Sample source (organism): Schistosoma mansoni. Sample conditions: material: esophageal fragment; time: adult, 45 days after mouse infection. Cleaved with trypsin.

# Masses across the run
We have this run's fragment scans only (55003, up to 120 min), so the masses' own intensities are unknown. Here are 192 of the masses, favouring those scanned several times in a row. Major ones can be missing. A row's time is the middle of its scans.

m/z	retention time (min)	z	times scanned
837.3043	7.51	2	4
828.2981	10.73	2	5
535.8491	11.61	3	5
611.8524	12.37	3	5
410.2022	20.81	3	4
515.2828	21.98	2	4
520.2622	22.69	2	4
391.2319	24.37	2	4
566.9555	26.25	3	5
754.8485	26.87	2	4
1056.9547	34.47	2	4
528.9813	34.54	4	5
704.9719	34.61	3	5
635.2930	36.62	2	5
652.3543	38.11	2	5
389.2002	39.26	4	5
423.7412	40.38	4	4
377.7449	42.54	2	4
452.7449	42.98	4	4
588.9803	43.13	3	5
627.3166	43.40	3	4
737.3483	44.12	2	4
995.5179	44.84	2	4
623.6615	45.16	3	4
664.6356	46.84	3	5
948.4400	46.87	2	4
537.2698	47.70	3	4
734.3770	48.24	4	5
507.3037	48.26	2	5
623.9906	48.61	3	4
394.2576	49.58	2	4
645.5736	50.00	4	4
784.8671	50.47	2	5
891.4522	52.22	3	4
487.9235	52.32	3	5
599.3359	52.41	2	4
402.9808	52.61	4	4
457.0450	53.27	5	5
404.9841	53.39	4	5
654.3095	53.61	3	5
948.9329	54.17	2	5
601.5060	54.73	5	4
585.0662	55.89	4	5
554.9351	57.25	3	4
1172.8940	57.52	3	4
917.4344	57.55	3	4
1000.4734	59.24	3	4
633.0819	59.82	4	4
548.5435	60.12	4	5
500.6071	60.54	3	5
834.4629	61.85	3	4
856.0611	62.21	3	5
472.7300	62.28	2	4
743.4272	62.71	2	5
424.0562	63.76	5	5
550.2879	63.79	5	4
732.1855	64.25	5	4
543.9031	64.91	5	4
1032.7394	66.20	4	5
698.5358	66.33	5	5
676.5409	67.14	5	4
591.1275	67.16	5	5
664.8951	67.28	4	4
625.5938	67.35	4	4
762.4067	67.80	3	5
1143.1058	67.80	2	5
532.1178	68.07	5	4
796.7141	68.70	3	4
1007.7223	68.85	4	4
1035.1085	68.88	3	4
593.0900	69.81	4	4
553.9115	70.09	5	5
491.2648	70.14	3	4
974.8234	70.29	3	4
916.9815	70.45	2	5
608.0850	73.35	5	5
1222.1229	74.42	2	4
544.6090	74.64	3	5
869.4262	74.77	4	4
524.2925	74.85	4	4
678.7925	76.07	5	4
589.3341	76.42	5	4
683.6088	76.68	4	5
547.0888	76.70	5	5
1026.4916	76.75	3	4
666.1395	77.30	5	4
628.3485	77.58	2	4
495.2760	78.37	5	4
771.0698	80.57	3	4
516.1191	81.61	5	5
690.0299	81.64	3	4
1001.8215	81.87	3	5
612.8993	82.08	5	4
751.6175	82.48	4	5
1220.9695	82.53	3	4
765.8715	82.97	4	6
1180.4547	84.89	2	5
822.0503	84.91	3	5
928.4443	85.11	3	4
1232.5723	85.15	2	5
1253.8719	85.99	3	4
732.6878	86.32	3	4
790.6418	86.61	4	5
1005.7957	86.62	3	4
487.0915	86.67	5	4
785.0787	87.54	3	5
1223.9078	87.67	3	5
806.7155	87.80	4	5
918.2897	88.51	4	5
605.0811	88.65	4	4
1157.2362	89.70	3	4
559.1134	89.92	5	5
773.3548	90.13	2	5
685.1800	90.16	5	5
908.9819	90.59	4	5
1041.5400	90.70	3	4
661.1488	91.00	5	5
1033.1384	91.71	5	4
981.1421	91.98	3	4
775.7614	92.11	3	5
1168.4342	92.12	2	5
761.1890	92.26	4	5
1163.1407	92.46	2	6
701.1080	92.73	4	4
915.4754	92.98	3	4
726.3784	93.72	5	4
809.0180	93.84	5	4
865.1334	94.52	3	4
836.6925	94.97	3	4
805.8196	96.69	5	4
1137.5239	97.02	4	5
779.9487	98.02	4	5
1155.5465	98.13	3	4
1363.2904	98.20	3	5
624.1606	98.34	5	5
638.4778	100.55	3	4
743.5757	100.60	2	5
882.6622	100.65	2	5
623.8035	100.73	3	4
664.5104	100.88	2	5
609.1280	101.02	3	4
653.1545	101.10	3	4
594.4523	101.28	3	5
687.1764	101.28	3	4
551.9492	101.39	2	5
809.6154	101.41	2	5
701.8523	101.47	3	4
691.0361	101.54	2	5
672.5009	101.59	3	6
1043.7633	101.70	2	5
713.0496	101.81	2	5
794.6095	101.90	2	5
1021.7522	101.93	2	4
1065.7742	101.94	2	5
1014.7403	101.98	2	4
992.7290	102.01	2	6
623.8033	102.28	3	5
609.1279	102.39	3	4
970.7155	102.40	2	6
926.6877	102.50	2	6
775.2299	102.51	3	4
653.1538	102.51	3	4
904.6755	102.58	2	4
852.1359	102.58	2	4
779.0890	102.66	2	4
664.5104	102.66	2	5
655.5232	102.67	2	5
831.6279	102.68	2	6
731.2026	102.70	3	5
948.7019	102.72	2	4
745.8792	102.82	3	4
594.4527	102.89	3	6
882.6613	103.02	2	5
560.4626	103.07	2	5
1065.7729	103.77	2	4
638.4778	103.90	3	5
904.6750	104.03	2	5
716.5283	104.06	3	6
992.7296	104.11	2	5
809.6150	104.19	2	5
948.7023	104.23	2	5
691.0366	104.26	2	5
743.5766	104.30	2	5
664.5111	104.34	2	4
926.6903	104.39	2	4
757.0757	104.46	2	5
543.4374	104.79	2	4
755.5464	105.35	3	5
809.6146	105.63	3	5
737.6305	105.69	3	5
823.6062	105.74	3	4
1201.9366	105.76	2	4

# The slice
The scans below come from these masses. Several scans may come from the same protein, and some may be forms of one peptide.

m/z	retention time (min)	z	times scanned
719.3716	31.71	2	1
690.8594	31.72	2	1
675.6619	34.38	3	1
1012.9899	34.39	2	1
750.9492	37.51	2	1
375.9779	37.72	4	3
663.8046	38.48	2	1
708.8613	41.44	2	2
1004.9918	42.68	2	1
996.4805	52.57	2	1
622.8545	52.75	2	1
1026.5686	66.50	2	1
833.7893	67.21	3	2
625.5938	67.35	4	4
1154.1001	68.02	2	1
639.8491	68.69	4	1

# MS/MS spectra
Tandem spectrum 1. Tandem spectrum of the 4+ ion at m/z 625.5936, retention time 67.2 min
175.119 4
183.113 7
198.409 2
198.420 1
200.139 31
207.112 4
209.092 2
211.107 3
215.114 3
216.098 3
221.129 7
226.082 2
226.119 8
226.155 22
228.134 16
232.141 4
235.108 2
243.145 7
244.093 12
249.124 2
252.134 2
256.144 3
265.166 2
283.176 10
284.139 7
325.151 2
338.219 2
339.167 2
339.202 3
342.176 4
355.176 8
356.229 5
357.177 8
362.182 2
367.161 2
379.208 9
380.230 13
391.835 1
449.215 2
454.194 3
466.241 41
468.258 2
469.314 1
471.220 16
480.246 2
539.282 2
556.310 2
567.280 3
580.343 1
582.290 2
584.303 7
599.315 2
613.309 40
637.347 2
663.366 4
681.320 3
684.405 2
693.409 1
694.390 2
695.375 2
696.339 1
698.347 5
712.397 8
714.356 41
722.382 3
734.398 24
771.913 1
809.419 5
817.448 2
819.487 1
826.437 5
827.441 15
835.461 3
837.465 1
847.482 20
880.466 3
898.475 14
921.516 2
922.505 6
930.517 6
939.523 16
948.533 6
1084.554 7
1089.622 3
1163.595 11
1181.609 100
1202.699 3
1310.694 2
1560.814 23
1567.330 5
Explained peaks: 1181.609 is y10, 466.241 is y4, 714.356 is y6, 613.309 is y5, 200.139 is a2, 1560.814 is y14, 226.155 is int(PK), 471.220 is b4, 939.523 is b8, 228.134 is b2, 827.441 is y7, 898.475 is y8, 380.230 is int(PGPK), 244.093 is int(NE), 1163.595 is y10-H2O, 283.176 is int(GPK), 379.208 is y3, 357.177 is int(LNE), 355.176 is int(PWA), 1084.554 is y9, 243.145 is int(NK), 284.139 is int(PW), 584.303 is b5, 221.129 is int(TF-CO), 922.505 is b8-NH3, 356.229 is int(INK), 809.419 is b7-NH3, 826.437 is b7, 698.347 is b6, 207.112 is int(FS-CO), 175.119 is y1, 232.141 is y2, 342.176 is b3, 215.114 is y2-NH3, 211.107 is b2-NH3, 256.144 is int(PW-CO), 216.098 is int(NE-CO), 880.466 is y8-H2O, 567.280 is b5-NH3, 681.320 is b6-NH3, 454.194 is b4-NH3, 226.082 is int(NE-H2O), 695.375 is y12-NH3²⁺, 235.108 is int(FS), 362.182 is y3-NH3, 468.258 is int(PWAL), 921.516 is b8-H2O, 449.215 is y4-NH3, 325.151 is b3-NH3, 249.124 is int(TF), 252.134 is int(PGP), 339.167 is int(LNE-H2O), 556.310 is a5, 693.409 is int(PKPWAL), 469.314 is int(INKI), 837.465 is y15²⁺, 771.913 is y14-H2O²⁺, 696.339 is y6-H2O
First choice: NLNEINKIPGPKPWALTFSFGR
Conf.: near certain
From: Fructose-bisphosphate aldolase (P53442)

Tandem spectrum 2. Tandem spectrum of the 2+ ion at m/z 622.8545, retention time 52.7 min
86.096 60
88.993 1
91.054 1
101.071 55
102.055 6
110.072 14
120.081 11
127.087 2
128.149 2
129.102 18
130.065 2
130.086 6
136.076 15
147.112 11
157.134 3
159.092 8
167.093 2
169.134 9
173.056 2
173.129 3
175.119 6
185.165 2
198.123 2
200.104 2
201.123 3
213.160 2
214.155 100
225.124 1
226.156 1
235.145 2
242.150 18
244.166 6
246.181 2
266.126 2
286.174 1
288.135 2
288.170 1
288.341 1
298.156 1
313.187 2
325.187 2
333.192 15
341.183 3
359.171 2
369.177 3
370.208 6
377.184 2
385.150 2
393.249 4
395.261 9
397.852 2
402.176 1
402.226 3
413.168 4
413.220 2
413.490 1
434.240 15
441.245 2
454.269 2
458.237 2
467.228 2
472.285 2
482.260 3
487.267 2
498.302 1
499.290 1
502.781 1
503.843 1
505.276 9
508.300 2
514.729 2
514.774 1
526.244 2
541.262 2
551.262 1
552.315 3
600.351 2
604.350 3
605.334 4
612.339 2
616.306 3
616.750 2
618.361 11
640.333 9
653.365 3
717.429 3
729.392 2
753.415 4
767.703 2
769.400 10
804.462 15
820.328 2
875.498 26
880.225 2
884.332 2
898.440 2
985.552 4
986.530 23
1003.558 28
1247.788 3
Explained peaks: 214.155 is a2, 86.096 is imm(L/I), 101.071 is a1, 1003.558 is y9, 875.498 is y8, 986.530 is y9-NH3, 242.150 is b2, 129.102 is y1-H2O, 434.240 is y3, 804.462 is y7, 333.192 is y2, 618.361 is y5, 147.112 is y1, 505.276 is y4, 159.092 is imm(W), 130.086 is y1-NH3, 370.208 is b3, 985.552 is y9-H2O, 717.429 is y6, 213.160 is int(VL), 359.171 is int(ATW), 487.267 is y4-H2O, 288.135 is int(TW), 313.187 is int(LQA), 200.104 is int(QA), 185.165 is int(VL-CO), 441.245 is b4, 600.351 is y5-H2O, 286.174 is int(LAT)
First choice: (cam)-ALQASVLATWK
Conf.: likely
From: Fructose-bisphosphate aldolase (P53442), if the peptide is right

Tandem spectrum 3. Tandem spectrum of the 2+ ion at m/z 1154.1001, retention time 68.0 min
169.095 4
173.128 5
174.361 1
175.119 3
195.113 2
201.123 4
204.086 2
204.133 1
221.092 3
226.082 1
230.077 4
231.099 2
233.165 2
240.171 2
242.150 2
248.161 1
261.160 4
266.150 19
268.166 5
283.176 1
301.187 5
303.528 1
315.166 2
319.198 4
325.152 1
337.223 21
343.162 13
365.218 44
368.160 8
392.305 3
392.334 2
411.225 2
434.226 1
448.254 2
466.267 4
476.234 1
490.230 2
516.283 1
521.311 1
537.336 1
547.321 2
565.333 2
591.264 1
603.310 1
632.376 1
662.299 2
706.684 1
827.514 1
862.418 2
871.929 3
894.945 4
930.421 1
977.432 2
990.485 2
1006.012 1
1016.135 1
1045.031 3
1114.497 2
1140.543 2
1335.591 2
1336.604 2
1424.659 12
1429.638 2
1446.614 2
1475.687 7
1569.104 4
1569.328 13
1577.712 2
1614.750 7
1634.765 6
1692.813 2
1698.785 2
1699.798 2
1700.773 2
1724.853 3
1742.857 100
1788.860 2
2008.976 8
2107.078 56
Explained peaks: 1742.857 is y17, 2107.078 is y21, 365.218 is int(VPPA), 266.150 is int(PPA), 1475.687 is y14, 173.128 is a2, 301.187 is y3-H2O, 268.166 is int(PAV), 261.160 is int(FL), 201.123 is b2, 319.198 is y3, 466.267 is b5, 871.929 is y17²⁺, 1045.031 is y21-H2O²⁺, 1724.853 is y17-H2O, 547.321 is b6-H2O, 565.333 is b6, 1114.497 is y11, 195.113 is int(PP), 233.165 is int(FL-CO), 448.254 is b5-H2O, 315.166 is int(LSGG), 248.161 is y2, 537.336 is a6, 434.226 is y4, 516.283 is int(PGITF)
First choice: TVPPAVPGITFLSGGQSELDATK with a sodium ion in place of a proton (+21.982 Da) (unlocalised)
Conf.: toss-up
From: Fructose-bisphosphate aldolase (P53442), if the peptide is right

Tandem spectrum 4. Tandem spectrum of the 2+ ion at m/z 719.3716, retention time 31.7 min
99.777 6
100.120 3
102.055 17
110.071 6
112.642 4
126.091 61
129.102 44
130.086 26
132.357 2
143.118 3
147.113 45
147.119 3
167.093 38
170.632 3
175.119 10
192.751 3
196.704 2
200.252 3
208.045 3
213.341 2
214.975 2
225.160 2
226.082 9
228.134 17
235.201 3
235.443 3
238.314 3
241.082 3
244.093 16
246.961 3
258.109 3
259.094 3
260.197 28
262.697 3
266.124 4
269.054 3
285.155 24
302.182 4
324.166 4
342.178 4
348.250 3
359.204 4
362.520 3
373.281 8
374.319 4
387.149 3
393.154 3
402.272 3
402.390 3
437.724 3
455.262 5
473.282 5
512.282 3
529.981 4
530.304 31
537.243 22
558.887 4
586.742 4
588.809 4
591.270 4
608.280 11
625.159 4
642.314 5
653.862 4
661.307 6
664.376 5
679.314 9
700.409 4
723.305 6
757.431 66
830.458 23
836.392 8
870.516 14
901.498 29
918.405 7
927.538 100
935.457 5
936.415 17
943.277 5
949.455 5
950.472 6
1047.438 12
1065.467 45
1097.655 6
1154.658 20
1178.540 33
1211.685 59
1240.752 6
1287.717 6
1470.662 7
Explained peaks: 1065.467 is b9, 147.113 is y1, 129.102 is y1-H2O, 1178.540 is b10, 901.498 is y8, 260.197 is y2, 130.086 is y1-NH3, 830.458 is y7, 537.243 is b4, 102.055 is a1, 936.415 is b8, 244.093 is b2, 1047.438 is b9-H2O, 608.280 is b5, 226.082 is b2-H2O, 679.314 is b6, 373.281 is y3, 918.405 is b8-H2O, 110.071 is imm(H), 661.307 is b6-H2O, 387.149 is int(QEE)
First choice: ENVH(cam)AAQEELLK
Conf.: likely
From: Fructose-bisphosphate aldolase (P53442), if the peptide is right

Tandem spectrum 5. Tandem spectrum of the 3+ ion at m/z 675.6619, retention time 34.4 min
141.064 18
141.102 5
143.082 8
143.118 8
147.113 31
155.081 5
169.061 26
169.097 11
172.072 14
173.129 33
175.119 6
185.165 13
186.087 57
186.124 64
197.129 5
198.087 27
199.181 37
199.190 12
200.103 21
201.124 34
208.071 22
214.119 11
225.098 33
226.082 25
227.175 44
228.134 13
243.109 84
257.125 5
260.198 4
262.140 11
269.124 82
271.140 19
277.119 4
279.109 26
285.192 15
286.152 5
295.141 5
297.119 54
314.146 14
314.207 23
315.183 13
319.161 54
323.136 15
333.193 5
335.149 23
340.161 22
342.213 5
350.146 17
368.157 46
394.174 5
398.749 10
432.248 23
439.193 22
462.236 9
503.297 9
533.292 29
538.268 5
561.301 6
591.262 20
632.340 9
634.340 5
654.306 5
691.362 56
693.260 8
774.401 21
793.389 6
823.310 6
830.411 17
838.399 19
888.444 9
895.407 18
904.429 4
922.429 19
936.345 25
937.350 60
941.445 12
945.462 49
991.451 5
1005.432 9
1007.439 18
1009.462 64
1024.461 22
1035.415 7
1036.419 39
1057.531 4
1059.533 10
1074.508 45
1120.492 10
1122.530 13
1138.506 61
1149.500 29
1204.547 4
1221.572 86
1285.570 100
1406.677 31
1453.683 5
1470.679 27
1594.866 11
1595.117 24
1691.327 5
Explained peaks: 1285.570 is y12, 1221.572 is y12-CH4SO, 243.109 is b3, 1009.462 is y10, 1138.506 is y11, 186.087 is b2, 691.362 is y7, 297.119 is b4-NH3, 319.161 is y3, 945.462 is y10-CH4SO, 368.157 is b5-NH3, 1074.508 is y11-CH4SO, 225.098 is b3-H2O, 147.113 is y1, 533.292 is y5, 1470.679 is y14, 169.061 is b2-NH3, 226.082 is b3-NH3, 432.248 is y4, 439.193 is b6-NH3, 774.401 is y8-CH4SO, 200.103 is int(GAA), 838.399 is y8, 271.140 is int(GAAA), 285.192 is int(VGK), 314.146 is b4, 228.134 is int(AVG), 262.140 is y2, 214.119 is int(AAA), 1120.492 is y11-H2O, 462.236 is int(GKFE), 888.444 is y9-CH4SO, 286.152 is a4, 634.340 is y6, 991.451 is y10-H2O, 538.268 is b7-NH3, 333.193 is int(GKF)
First choice: ANGAAAVGKFEGNM(ox)GTTLGDK
Conf.: near certain
From: Fructose-bisphosphate aldolase (P53442)

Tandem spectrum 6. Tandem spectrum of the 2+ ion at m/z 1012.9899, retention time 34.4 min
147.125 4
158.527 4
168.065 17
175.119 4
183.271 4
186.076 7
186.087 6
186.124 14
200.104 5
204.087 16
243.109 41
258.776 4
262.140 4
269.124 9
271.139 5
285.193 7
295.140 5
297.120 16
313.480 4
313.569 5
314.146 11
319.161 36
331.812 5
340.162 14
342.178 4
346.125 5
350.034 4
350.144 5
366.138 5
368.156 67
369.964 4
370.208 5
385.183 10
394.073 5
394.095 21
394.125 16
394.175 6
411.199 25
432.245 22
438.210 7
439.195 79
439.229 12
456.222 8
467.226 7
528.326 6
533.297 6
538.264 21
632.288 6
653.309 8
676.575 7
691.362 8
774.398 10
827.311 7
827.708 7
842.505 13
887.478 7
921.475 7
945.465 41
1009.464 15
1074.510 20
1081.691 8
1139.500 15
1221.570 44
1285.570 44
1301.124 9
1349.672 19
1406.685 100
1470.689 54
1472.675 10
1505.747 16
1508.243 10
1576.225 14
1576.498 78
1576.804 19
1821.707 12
The same neutral mass as scan 5, in a different charge state and at about the same time. Shared peaks include scan 5's y2, y3, y4, y5, y7, y10, y12 and y14.
Explained peaks: 1406.685 is y14-CH4SO, 439.195 is b6-NH3, 368.156 is b5-NH3, 1470.689 is y14, 1285.570 is y12, 1221.570 is y12-CH4SO, 243.109 is b3, 945.465 is y10-CH4SO, 319.161 is y3, 432.245 is y4, 538.264 is b7-NH3, 1074.510 is y11-CH4SO, 1576.804 is y16-CH4SO, 1349.672 is y13-CH4SO, 297.120 is b4-NH3, 1009.464 is y10, 314.146 is b4, 774.398 is y8-CH4SO, 385.183 is b5, 691.362 is y7, 456.222 is b6, 438.210 is b6-H2O, 285.193 is int(VGK), 887.478 is b10, 186.087 is b2, 533.297 is y5, 271.139 is int(GAAA), 200.104 is int(GAA), 262.140 is y2
First choice: ANGAAAVGKFEGNM(ox)GTTLGDK
Conf.: near certain
From: Fructose-bisphosphate aldolase (P53442)

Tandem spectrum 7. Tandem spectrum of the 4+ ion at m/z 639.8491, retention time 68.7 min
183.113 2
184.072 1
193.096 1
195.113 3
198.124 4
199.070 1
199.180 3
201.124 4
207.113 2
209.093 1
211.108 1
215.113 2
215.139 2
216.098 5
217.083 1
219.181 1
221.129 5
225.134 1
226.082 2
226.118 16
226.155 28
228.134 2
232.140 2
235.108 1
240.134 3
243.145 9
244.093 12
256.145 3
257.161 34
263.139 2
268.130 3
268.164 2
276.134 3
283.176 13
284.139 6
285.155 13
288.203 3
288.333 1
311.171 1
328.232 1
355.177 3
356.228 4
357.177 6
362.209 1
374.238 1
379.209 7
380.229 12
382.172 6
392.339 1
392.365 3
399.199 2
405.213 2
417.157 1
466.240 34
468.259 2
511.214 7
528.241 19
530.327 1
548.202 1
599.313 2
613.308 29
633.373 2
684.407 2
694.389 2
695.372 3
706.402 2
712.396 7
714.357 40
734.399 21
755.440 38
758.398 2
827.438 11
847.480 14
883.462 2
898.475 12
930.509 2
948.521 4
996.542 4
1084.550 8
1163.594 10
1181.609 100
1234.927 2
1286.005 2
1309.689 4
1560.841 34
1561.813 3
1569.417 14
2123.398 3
Against scan 1, this peptide measures about 57.02 Da heavier. Recurring here: that scan's y4, y5, y6, y7, y8, y9, y10 and y14. Shifted by that mass: that scan's b2 to 285.155, b3 to 399.199, b4 to 528.241, b7 to 883.462, b8 to 996.542.
Explained peaks: 1181.609 is y10, 714.357 is y6, 257.161 is a2, 466.240 is y4, 1560.841 is y14, 613.308 is y5, 226.155 is int(PK), 528.241 is b4, 285.155 is b2, 283.176 is int(GPK), 380.229 is int(PGPK), 244.093 is int(NE), 898.475 is y8, 827.438 is y7, 1163.594 is y10-H2O, 243.145 is int(NK), 1084.550 is y9, 511.214 is b4-NH3, 379.209 is y3, 382.172 is b3-NH3, 357.177 is int(LNE), 284.139 is int(PW), 216.098 is int(NE-CO), 356.228 is int(INK), 1309.689 is y11, 996.542 is b8, 695.372 is y12-NH3²⁺, 268.130 is b2-NH3, 256.145 is int(PW-CO), 355.177 is int(PWA), 232.140 is y2, 226.082 is int(NE-H2O), 215.113 is y2-NH3, 468.259 is int(PWAL), 399.199 is b3, 228.134 is int(LN), 207.113 is int(FS-CO), 405.213 is y7-H2O²⁺, 883.462 is b7, 268.164 is int(IPG), 215.139 is int(LT), 362.209 is int(LTF), 235.108 is int(FS)
First choice: (cam)-NLNEINKIPGPKPWALTFSFGR
Conf.: toss-up
From: Fructose-bisphosphate aldolase (P53442), if the peptide is right

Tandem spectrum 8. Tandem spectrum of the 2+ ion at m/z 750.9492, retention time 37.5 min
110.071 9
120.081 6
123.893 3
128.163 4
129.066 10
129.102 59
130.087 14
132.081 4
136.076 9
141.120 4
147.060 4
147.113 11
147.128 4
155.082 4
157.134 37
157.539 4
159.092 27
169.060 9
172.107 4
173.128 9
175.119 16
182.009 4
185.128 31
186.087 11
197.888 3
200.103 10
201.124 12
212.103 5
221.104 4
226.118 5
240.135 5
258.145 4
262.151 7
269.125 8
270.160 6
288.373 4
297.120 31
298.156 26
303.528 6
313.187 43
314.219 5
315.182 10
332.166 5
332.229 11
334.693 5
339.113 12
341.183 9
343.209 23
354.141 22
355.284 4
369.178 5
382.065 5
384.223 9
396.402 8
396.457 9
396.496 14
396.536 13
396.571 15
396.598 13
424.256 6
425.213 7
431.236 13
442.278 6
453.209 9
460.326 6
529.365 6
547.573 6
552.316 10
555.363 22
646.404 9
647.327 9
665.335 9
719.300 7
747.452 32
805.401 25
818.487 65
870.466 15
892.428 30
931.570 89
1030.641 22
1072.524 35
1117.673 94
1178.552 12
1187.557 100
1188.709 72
Explained peaks: 1117.673 is y10, 931.570 is y8, 1188.709 is y11, 818.487 is y7, 129.102 is y1-H2O, 313.187 is b3, 157.134 is a2, 747.452 is y6, 185.128 is b2, 159.092 is imm(W), 1030.641 is y9, 130.087 is y1-NH3, 147.113 is y1, 332.229 is y3, 315.182 is int(WK), 200.103 is int(QA), 552.316 is b6-H2O, 646.404 is y5, 384.223 is b4, 460.326 is y4, 240.135 is int(ASV-H2O), 314.219 is y3-H2O, 258.145 is int(ASV), 172.107 is int(QA-CO)
First choice: ALQASVLATWKGKK
Conf.: near certain
From: Fructose-bisphosphate aldolase (P53442)

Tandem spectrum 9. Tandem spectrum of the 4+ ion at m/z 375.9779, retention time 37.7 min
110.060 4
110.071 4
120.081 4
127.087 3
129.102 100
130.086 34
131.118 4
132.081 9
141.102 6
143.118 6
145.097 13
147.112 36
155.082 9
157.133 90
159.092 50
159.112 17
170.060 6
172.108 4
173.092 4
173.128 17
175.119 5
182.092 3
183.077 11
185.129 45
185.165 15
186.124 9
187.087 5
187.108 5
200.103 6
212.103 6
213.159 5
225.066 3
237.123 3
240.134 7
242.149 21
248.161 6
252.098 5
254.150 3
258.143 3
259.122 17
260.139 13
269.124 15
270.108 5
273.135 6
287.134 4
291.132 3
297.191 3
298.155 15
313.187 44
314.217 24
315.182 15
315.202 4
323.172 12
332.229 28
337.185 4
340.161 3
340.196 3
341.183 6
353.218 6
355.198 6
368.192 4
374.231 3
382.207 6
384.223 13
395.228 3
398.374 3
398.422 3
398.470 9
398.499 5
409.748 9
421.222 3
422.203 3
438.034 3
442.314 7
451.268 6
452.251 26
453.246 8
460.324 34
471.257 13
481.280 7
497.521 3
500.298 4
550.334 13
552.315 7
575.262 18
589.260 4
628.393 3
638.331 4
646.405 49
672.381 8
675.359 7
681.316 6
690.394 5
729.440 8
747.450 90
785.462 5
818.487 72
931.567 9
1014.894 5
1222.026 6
The same neutral mass as scan 8, at another charge and at about the same time. Shared peaks include scan 8's b4, y1, y3, y4, y5, y6, y7 and y8.
Explained peaks: 129.102 is y1-H2O, 157.133 is a2, 747.450 is y6, 818.487 is y7, 159.092 is imm(W), 646.405 is y5, 185.129 is b2, 313.187 is b3, 147.112 is y1, 460.324 is y4, 130.086 is y1-NH3, 332.229 is y3, 314.217 is y3-H2O, 242.149 is int(LQ), 159.112 is int(SV-CO), 269.124 is int(QAS-H2O), 315.182 is int(WK), 185.165 is int(VL-CO), 471.257 is b5, 550.334 is y10-H2O²⁺, 145.097 is int(AT-CO), 384.223 is b4, 409.748 is y7²⁺, 931.567 is y8, 186.124 is int(KG), 155.082 is int(AT-H2O), 729.440 is y6-H2O, 453.246 is b5-H2O, 552.315 is b6-H2O, 442.314 is y4-H2O, 240.134 is int(ASV-H2O), 200.103 is int(QA), 187.108 is int(SV), 213.159 is int(VL), 500.298 is int(WKGK), 315.202 is y3-NH3, 172.108 is int(QA-CO), 173.092 is int(AT), 287.134 is int(QAS), 258.143 is int(ASV), 374.231 is y6²⁺
First choice: ALQASVLATWKGKK
Conf.: near certain
From: Fructose-bisphosphate aldolase (P53442)

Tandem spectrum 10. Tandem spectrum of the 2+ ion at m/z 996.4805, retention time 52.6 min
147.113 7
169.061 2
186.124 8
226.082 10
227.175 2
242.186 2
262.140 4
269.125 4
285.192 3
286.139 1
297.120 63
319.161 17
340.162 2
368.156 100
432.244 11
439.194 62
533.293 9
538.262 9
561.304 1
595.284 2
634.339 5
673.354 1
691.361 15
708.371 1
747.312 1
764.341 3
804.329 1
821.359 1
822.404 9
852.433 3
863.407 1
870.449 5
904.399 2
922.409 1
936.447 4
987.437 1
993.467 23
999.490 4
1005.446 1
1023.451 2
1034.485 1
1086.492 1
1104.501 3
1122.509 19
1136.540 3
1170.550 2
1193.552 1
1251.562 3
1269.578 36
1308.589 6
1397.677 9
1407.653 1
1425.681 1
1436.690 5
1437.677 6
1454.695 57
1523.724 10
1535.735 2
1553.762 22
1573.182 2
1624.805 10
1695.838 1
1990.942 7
Against scan 5, this peptide measures about 33.02 Da lighter. The peaks in common include scan 5's y1, y2, y3, y4, y5, y6 and y7.
Explained peaks: 368.156 is b5, 297.120 is b4, 439.194 is b6, 1454.695 is y14, 1269.578 is y12, 993.467 is y10, 1553.762 is y15, 1122.509 is y11, 319.161 is y3, 691.361 is y7, 432.244 is y4, 1624.805 is y16, 226.082 is b3, 822.404 is y8, 533.293 is y5, 538.262 is b7, 1397.677 is y13, 186.124 is int(GK), 147.113 is y1, 1437.677 is y14-NH3, 1436.690 is y14-H2O, 870.449 is b10, 634.339 is y6, 269.125 is a4, 262.140 is y2, 936.447 is y9, 999.490 is b11, 1104.501 is y11-H2O, 1251.562 is y12-H2O, 852.433 is b10-H2O, 285.192 is int(VGK), 1170.550 is b13, 169.061 is b2, 340.162 is a5, 595.284 is b8, 286.139 is int(LGD), 1695.838 is y17, 673.354 is y7-H2O
First choice: AN(-nh3)GAAAVGKFEGNMGTTLGDK
Conf.: likely
From: Fructose-bisphosphate aldolase (P53442), if the peptide is right

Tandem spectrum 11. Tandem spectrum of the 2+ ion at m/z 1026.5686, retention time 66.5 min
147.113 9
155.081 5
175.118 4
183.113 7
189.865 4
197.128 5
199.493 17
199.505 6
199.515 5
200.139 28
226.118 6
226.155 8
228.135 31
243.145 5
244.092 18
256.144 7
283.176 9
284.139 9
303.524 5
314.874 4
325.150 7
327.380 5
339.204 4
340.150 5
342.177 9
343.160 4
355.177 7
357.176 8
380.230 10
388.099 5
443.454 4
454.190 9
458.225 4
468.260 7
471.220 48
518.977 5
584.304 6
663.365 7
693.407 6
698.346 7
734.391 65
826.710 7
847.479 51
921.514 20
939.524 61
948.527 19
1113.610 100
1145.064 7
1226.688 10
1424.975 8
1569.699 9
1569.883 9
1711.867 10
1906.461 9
Relative to scan 1, the neutral mass is about 447.22 Da lighter. The peaks in common include scan 1's b2, b3, b4, b5, b6 and b8. Moved by the same mass: that scan's y10 to 734.391 (y6 here), y14 to 1113.610 (y10 here).
Explained peaks: 1113.610 is y10, 734.391 is y6, 939.524 is b8, 471.220 is b4, 228.135 is b2, 200.139 is a2, 921.514 is b8-H2O, 244.092 is int(NE), 380.230 is int(PGPK), 1226.688 is y11, 454.190 is b4-NH3, 284.139 is int(PW), 342.177 is b3, 283.176 is int(GPK), 357.176 is int(LNE), 226.155 is int(PK), 468.260 is int(PWAL), 355.177 is int(PWA), 256.144 is int(PW-CO), 698.346 is b6, 663.365 is int(PGPKPW), 325.150 is b3-NH3, 693.407 is int(PKPWAL), 584.304 is b5, 155.081 is int(PG), 243.145 is int(NK)
First choice: NLNEINKIPGPKPWALTF
Conf.: very likely
From: Fructose-bisphosphate aldolase (P53442)

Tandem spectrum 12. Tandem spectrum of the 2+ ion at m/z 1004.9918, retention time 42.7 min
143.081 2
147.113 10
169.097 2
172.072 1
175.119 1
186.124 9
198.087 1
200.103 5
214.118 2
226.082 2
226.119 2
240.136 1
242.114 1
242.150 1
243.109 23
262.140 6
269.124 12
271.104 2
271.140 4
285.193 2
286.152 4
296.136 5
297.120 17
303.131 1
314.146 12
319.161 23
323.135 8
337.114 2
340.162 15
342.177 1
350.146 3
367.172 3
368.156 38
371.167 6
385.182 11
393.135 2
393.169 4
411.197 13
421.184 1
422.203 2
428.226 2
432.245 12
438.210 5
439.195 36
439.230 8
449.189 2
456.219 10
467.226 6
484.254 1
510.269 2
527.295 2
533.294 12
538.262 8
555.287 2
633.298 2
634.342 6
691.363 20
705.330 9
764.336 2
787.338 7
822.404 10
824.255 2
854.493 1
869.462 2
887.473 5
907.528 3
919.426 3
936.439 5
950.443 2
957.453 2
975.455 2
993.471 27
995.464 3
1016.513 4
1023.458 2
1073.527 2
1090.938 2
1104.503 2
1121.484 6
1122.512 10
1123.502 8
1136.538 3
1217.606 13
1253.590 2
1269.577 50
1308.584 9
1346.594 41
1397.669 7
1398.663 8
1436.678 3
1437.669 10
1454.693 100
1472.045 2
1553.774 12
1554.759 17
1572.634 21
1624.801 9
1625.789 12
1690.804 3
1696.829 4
Against scan 5, the neutral mass is about 15.99 Da lighter. The peaks in common include that scan's b4, y1, y2, y3, y4, y5, y6 and y7. Shifted by that mass: that scan's y8 to 822.404, y10 to 993.471, y11 to 1122.512, y12 to 1269.577, y14 to 1454.693.
Explained peaks: 1454.693 is y14, 1269.577 is y12, 368.156 is b5-NH3, 439.195 is b6-NH3, 993.471 is y10, 319.161 is y3, 243.109 is b3, 691.363 is y7, 297.120 is b4-NH3, 1553.774 is y15, 533.294 is y5, 432.245 is y4, 314.146 is b4, 385.182 is b5, 1437.669 is y14-NH3, 822.404 is y8, 456.219 is b6, 147.113 is y1, 1122.512 is y11, 186.124 is int(GK), 1624.801 is y16, 538.262 is b7-NH3, 1398.663 is y13 M+1, 1397.669 is y13, 262.140 is y2, 634.342 is y6, 936.439 is y9, 200.103 is int(GAA), 887.473 is b10, 438.210 is b6-H2O, 296.136 is b4-H2O, 1016.513 is b11, 286.152 is a4, 271.140 is int(GAAA), 919.426 is y9-NH3, 1436.678 is y14-H2O, 367.172 is b5-H2O, 226.082 is b3-NH3, 285.193 is int(VGK), 555.287 is b7, 1073.527 is b12, 428.226 is a6, 1104.503 is y11-H2O, 975.455 is y10-H2O, 214.118 is int(AAA), 869.462 is b10-H2O, 527.295 is a7, 143.081 is int(AA), 242.150 is int(AAV), 172.072 is int(NG)
First choice: ANGAAAVGKFEGNMGTTLGDK
Conf.: near certain
From: Fructose-bisphosphate aldolase (P53442)

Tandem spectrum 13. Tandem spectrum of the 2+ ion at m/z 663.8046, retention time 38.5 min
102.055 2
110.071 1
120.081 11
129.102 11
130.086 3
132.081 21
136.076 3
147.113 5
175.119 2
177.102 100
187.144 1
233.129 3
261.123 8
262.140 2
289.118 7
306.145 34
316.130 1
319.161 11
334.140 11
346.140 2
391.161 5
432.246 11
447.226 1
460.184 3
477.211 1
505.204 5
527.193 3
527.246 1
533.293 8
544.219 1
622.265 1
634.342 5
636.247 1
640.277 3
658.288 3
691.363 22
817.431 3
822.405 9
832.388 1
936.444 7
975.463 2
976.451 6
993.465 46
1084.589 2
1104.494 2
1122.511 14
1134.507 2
Compared with scan 12, this peptide measures about 682.37 Da lighter. Shared peaks include that scan's y4, y5, y6, y7, y8, y9, y10 and y11. Moved by the same mass: that scan's b11 to 334.140 (b2 here), b12 to 391.161 (b3 here).
Explained peaks: 177.102 is a1, 993.465 is y10, 306.145 is a2, 691.363 is y7, 1122.511 is y11, 129.102 is y1-H2O, 334.140 is b2, 319.161 is y3, 120.081 is imm(F), 432.246 is y4, 822.405 is y8, 533.293 is y5, 936.444 is y9, 147.113 is y1, 634.342 is y6, 505.204 is b4, 391.161 is b3, 130.086 is y1-NH3, 262.140 is y2, 975.463 is y10-H2O, 1104.494 is y11-H2O, 102.055 is imm(E), 477.211 is a4, 636.247 is b5, 316.130 is b2-H2O
First choice: (cam)-FEGNMGTTLGDK
Conf.: likely
From: Fructose-bisphosphate aldolase (P53442), if the peptide is right

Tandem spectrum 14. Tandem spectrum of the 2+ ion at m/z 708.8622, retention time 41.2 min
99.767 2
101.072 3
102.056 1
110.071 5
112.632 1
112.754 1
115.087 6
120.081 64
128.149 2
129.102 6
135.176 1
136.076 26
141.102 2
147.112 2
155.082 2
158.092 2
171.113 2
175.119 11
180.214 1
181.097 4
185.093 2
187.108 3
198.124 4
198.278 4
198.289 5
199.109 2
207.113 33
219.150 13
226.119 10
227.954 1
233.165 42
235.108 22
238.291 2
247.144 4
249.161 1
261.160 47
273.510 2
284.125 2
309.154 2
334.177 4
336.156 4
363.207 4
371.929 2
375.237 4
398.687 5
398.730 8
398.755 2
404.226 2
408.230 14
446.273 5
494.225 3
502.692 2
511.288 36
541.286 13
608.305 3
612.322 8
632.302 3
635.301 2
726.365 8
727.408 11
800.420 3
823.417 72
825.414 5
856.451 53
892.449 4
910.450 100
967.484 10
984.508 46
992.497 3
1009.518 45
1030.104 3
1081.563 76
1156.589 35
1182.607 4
Explained peaks: 1081.563 is y10, 856.451 is y8, 984.508 is y9, 207.113 is a2, 136.076 is imm(Y), 235.108 is b2, 541.286 is y10²⁺, 175.119 is y1, 727.408 is y7, 967.484 is y9-NH3, 446.273 is y4, 336.156 is b3, 375.237 is y3, 1182.607 is y11, 101.072 is imm(Q), 158.092 is y1-NH3, 102.056 is imm(E)
First choice: AYTPQEN(-nh3)ALATVR
Conf.: likely
From: Fructose-bisphosphate aldolase (P53442), if the peptide is right

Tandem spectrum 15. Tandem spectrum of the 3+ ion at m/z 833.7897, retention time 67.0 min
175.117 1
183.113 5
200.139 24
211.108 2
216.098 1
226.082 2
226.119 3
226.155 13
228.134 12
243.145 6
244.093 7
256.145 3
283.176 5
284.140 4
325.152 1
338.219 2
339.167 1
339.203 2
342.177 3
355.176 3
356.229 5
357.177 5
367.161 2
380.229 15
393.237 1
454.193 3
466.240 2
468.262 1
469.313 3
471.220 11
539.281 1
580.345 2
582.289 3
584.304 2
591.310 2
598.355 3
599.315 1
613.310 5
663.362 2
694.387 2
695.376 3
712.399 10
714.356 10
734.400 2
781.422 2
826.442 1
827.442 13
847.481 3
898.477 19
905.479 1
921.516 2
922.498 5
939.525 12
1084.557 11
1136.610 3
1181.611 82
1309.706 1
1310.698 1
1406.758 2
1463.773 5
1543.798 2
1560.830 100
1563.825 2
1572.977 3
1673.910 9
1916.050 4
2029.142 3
Same neutral mass as scan 1, at another charge and at about the same time. Recurring here: scan 1's y4, y5, y6, y7, y8, y9, y10 and y14.
Explained peaks: 1560.830 is y14, 1181.611 is y10, 200.139 is a2, 898.477 is y8, 380.229 is int(PGPK), 226.155 is int(PK), 827.442 is y7, 939.525 is b8, 228.134 is b2, 1084.557 is y9, 471.220 is b4, 714.356 is y6, 1673.910 is y15, 244.093 is int(NE), 243.145 is int(NK), 357.177 is int(LNE), 613.310 is y5, 356.229 is int(INK), 922.498 is b8-NH3, 283.176 is int(GPK), 1463.773 is y13, 284.140 is int(PW), 1916.050 is y17, 454.193 is b4-NH3, 2029.142 is y18, 342.177 is b3, 1136.610 is y20²⁺, 355.176 is int(PWA), 469.313 is int(INKI), 256.145 is int(PW-CO), 695.376 is y12-NH3²⁺, 921.516 is b8-H2O, 211.108 is b2-NH3, 591.310 is y10²⁺, 1543.798 is y14-NH3, 1406.758 is y12, 466.240 is y4, 584.304 is b5, 663.362 is int(PGPKPW), 226.082 is int(NE-H2O), 325.152 is b3-NH3, 216.098 is int(NE-CO), 1309.706 is y11, 339.167 is int(LNE-H2O), 468.262 is int(PWAL), 826.442 is b7, 175.117 is y1
First choice: NLNEINKIPGPKPWALTFSFGR
Conf.: very likely
From: Fructose-bisphosphate aldolase (P53442)

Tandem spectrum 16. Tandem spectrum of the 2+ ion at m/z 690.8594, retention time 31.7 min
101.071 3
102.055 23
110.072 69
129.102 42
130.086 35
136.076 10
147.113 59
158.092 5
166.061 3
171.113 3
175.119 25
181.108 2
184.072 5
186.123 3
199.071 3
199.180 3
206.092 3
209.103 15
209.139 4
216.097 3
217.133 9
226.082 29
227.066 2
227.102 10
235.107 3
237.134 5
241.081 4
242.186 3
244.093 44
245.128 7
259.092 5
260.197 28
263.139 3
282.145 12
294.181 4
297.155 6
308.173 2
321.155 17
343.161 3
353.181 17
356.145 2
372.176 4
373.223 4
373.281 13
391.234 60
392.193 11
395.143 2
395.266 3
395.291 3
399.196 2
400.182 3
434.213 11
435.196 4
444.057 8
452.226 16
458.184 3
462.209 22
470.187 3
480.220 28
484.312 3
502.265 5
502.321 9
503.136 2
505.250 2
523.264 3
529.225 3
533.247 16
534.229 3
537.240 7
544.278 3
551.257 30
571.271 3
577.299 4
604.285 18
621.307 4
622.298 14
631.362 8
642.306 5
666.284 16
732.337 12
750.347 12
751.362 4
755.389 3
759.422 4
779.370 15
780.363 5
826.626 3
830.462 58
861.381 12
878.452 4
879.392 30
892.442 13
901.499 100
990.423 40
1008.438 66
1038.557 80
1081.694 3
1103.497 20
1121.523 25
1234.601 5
Explained peaks: 901.499 is y8, 1038.557 is y9, 110.072 is imm(H), 1008.438 is b9, 147.113 is y1, 830.462 is y7, 244.093 is b2, 129.102 is y1-H2O, 990.423 is b9-H2O, 130.086 is y1-NH3, 551.257 is b5, 879.392 is b8, 226.082 is b2-H2O, 480.220 is b4, 260.197 is y2, 1121.523 is b10, 102.055 is a1, 462.209 is b4-H2O, 604.285 is b6-H2O, 452.226 is a4, 533.247 is b5-H2O, 209.103 is int(HA), 622.298 is b6, 373.281 is y3, 732.337 is b7-H2O, 750.347 is b7, 861.381 is b8-H2O, 502.321 is y4, 631.362 is y5, 237.134 is int(VH), 1234.601 is b11, 259.092 is int(EE), 759.422 is y6, 241.081 is int(EE-H2O), 209.139 is int(VH-CO), 372.176 is int(EEL), 216.097 is a2, 343.161 is b3, 101.071 is imm(Q), 400.182 is int(AAQE), 534.229 is b5-NH3, 523.264 is a5, 242.186 is y2-H2O, 484.312 is y4-H2O, 458.184 is int(AQEE), 227.066 is b2-NH3, 308.173 is int(VHA), 181.108 is int(HA-CO)
First choice: ENVHAAQEELLK
Conf.: near certain
From: Fructose-bisphosphate aldolase (P53442)

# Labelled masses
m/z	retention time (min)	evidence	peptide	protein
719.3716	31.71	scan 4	ENVH(cam)AAQEELLK (uncertain)	Fructose-bisphosphate aldolase (P53442), if the peptide is right
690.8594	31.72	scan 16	ENVHAAQEELLK	Fructose-bisphosphate aldolase (P53442)
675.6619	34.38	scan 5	ANGAAAVGKFEGNM(ox)GTTLGDK	Fructose-bisphosphate aldolase (P53442)
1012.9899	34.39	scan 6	ANGAAAVGKFEGNM(ox)GTTLGDK	Fructose-bisphosphate aldolase (P53442)
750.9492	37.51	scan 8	ALQASVLATWKGKK	Fructose-bisphosphate aldolase (P53442)
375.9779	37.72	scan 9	ALQASVLATWKGKK	Fructose-bisphosphate aldolase (P53442)
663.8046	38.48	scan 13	(cam)-FEGNMGTTLGDK (uncertain)	Fructose-bisphosphate aldolase (P53442), if the peptide is right
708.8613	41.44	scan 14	AYTPQEN(-nh3)ALATVR (uncertain)	Fructose-bisphosphate aldolase (P53442), if the peptide is right
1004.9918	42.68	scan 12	ANGAAAVGKFEGNMGTTLGDK	Fructose-bisphosphate aldolase (P53442)
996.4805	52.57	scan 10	AN(-nh3)GAAAVGKFEGNMGTTLGDK (uncertain)	Fructose-bisphosphate aldolase (P53442), if the peptide is right
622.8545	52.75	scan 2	(cam)-ALQASVLATWK (uncertain)	Fructose-bisphosphate aldolase (P53442), if the peptide is right
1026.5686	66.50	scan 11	NLNEINKIPGPKPWALTF	Fructose-bisphosphate aldolase (P53442)
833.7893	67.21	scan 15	NLNEINKIPGPKPWALTFSFGR	Fructose-bisphosphate aldolase (P53442)
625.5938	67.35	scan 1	NLNEINKIPGPKPWALTFSFGR	Fructose-bisphosphate aldolase (P53442)
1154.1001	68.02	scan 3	TVPPAVPGITFLSGGQSELDATK with a sodium ion in place of a proton (+21.982 Da); the site is not settled (only a guess)	Fructose-bisphosphate aldolase (P53442), if the peptide is right
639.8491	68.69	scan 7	(cam)-NLNEINKIPGPKPWALTFSFGR (uncertain)	Fructose-bisphosphate aldolase (P53442), if the peptide is right

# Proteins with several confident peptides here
- Scans 1, 5, 6, 8, 9, 11, 12, 15 and 16: 5 peptides of Fructose-bisphosphate aldolase (P53442). These scans cover residues 283-330 and 334-354 of its 363 residues. Scans 2, 3, 4, 7, 10, 13 and 14 may belong here too.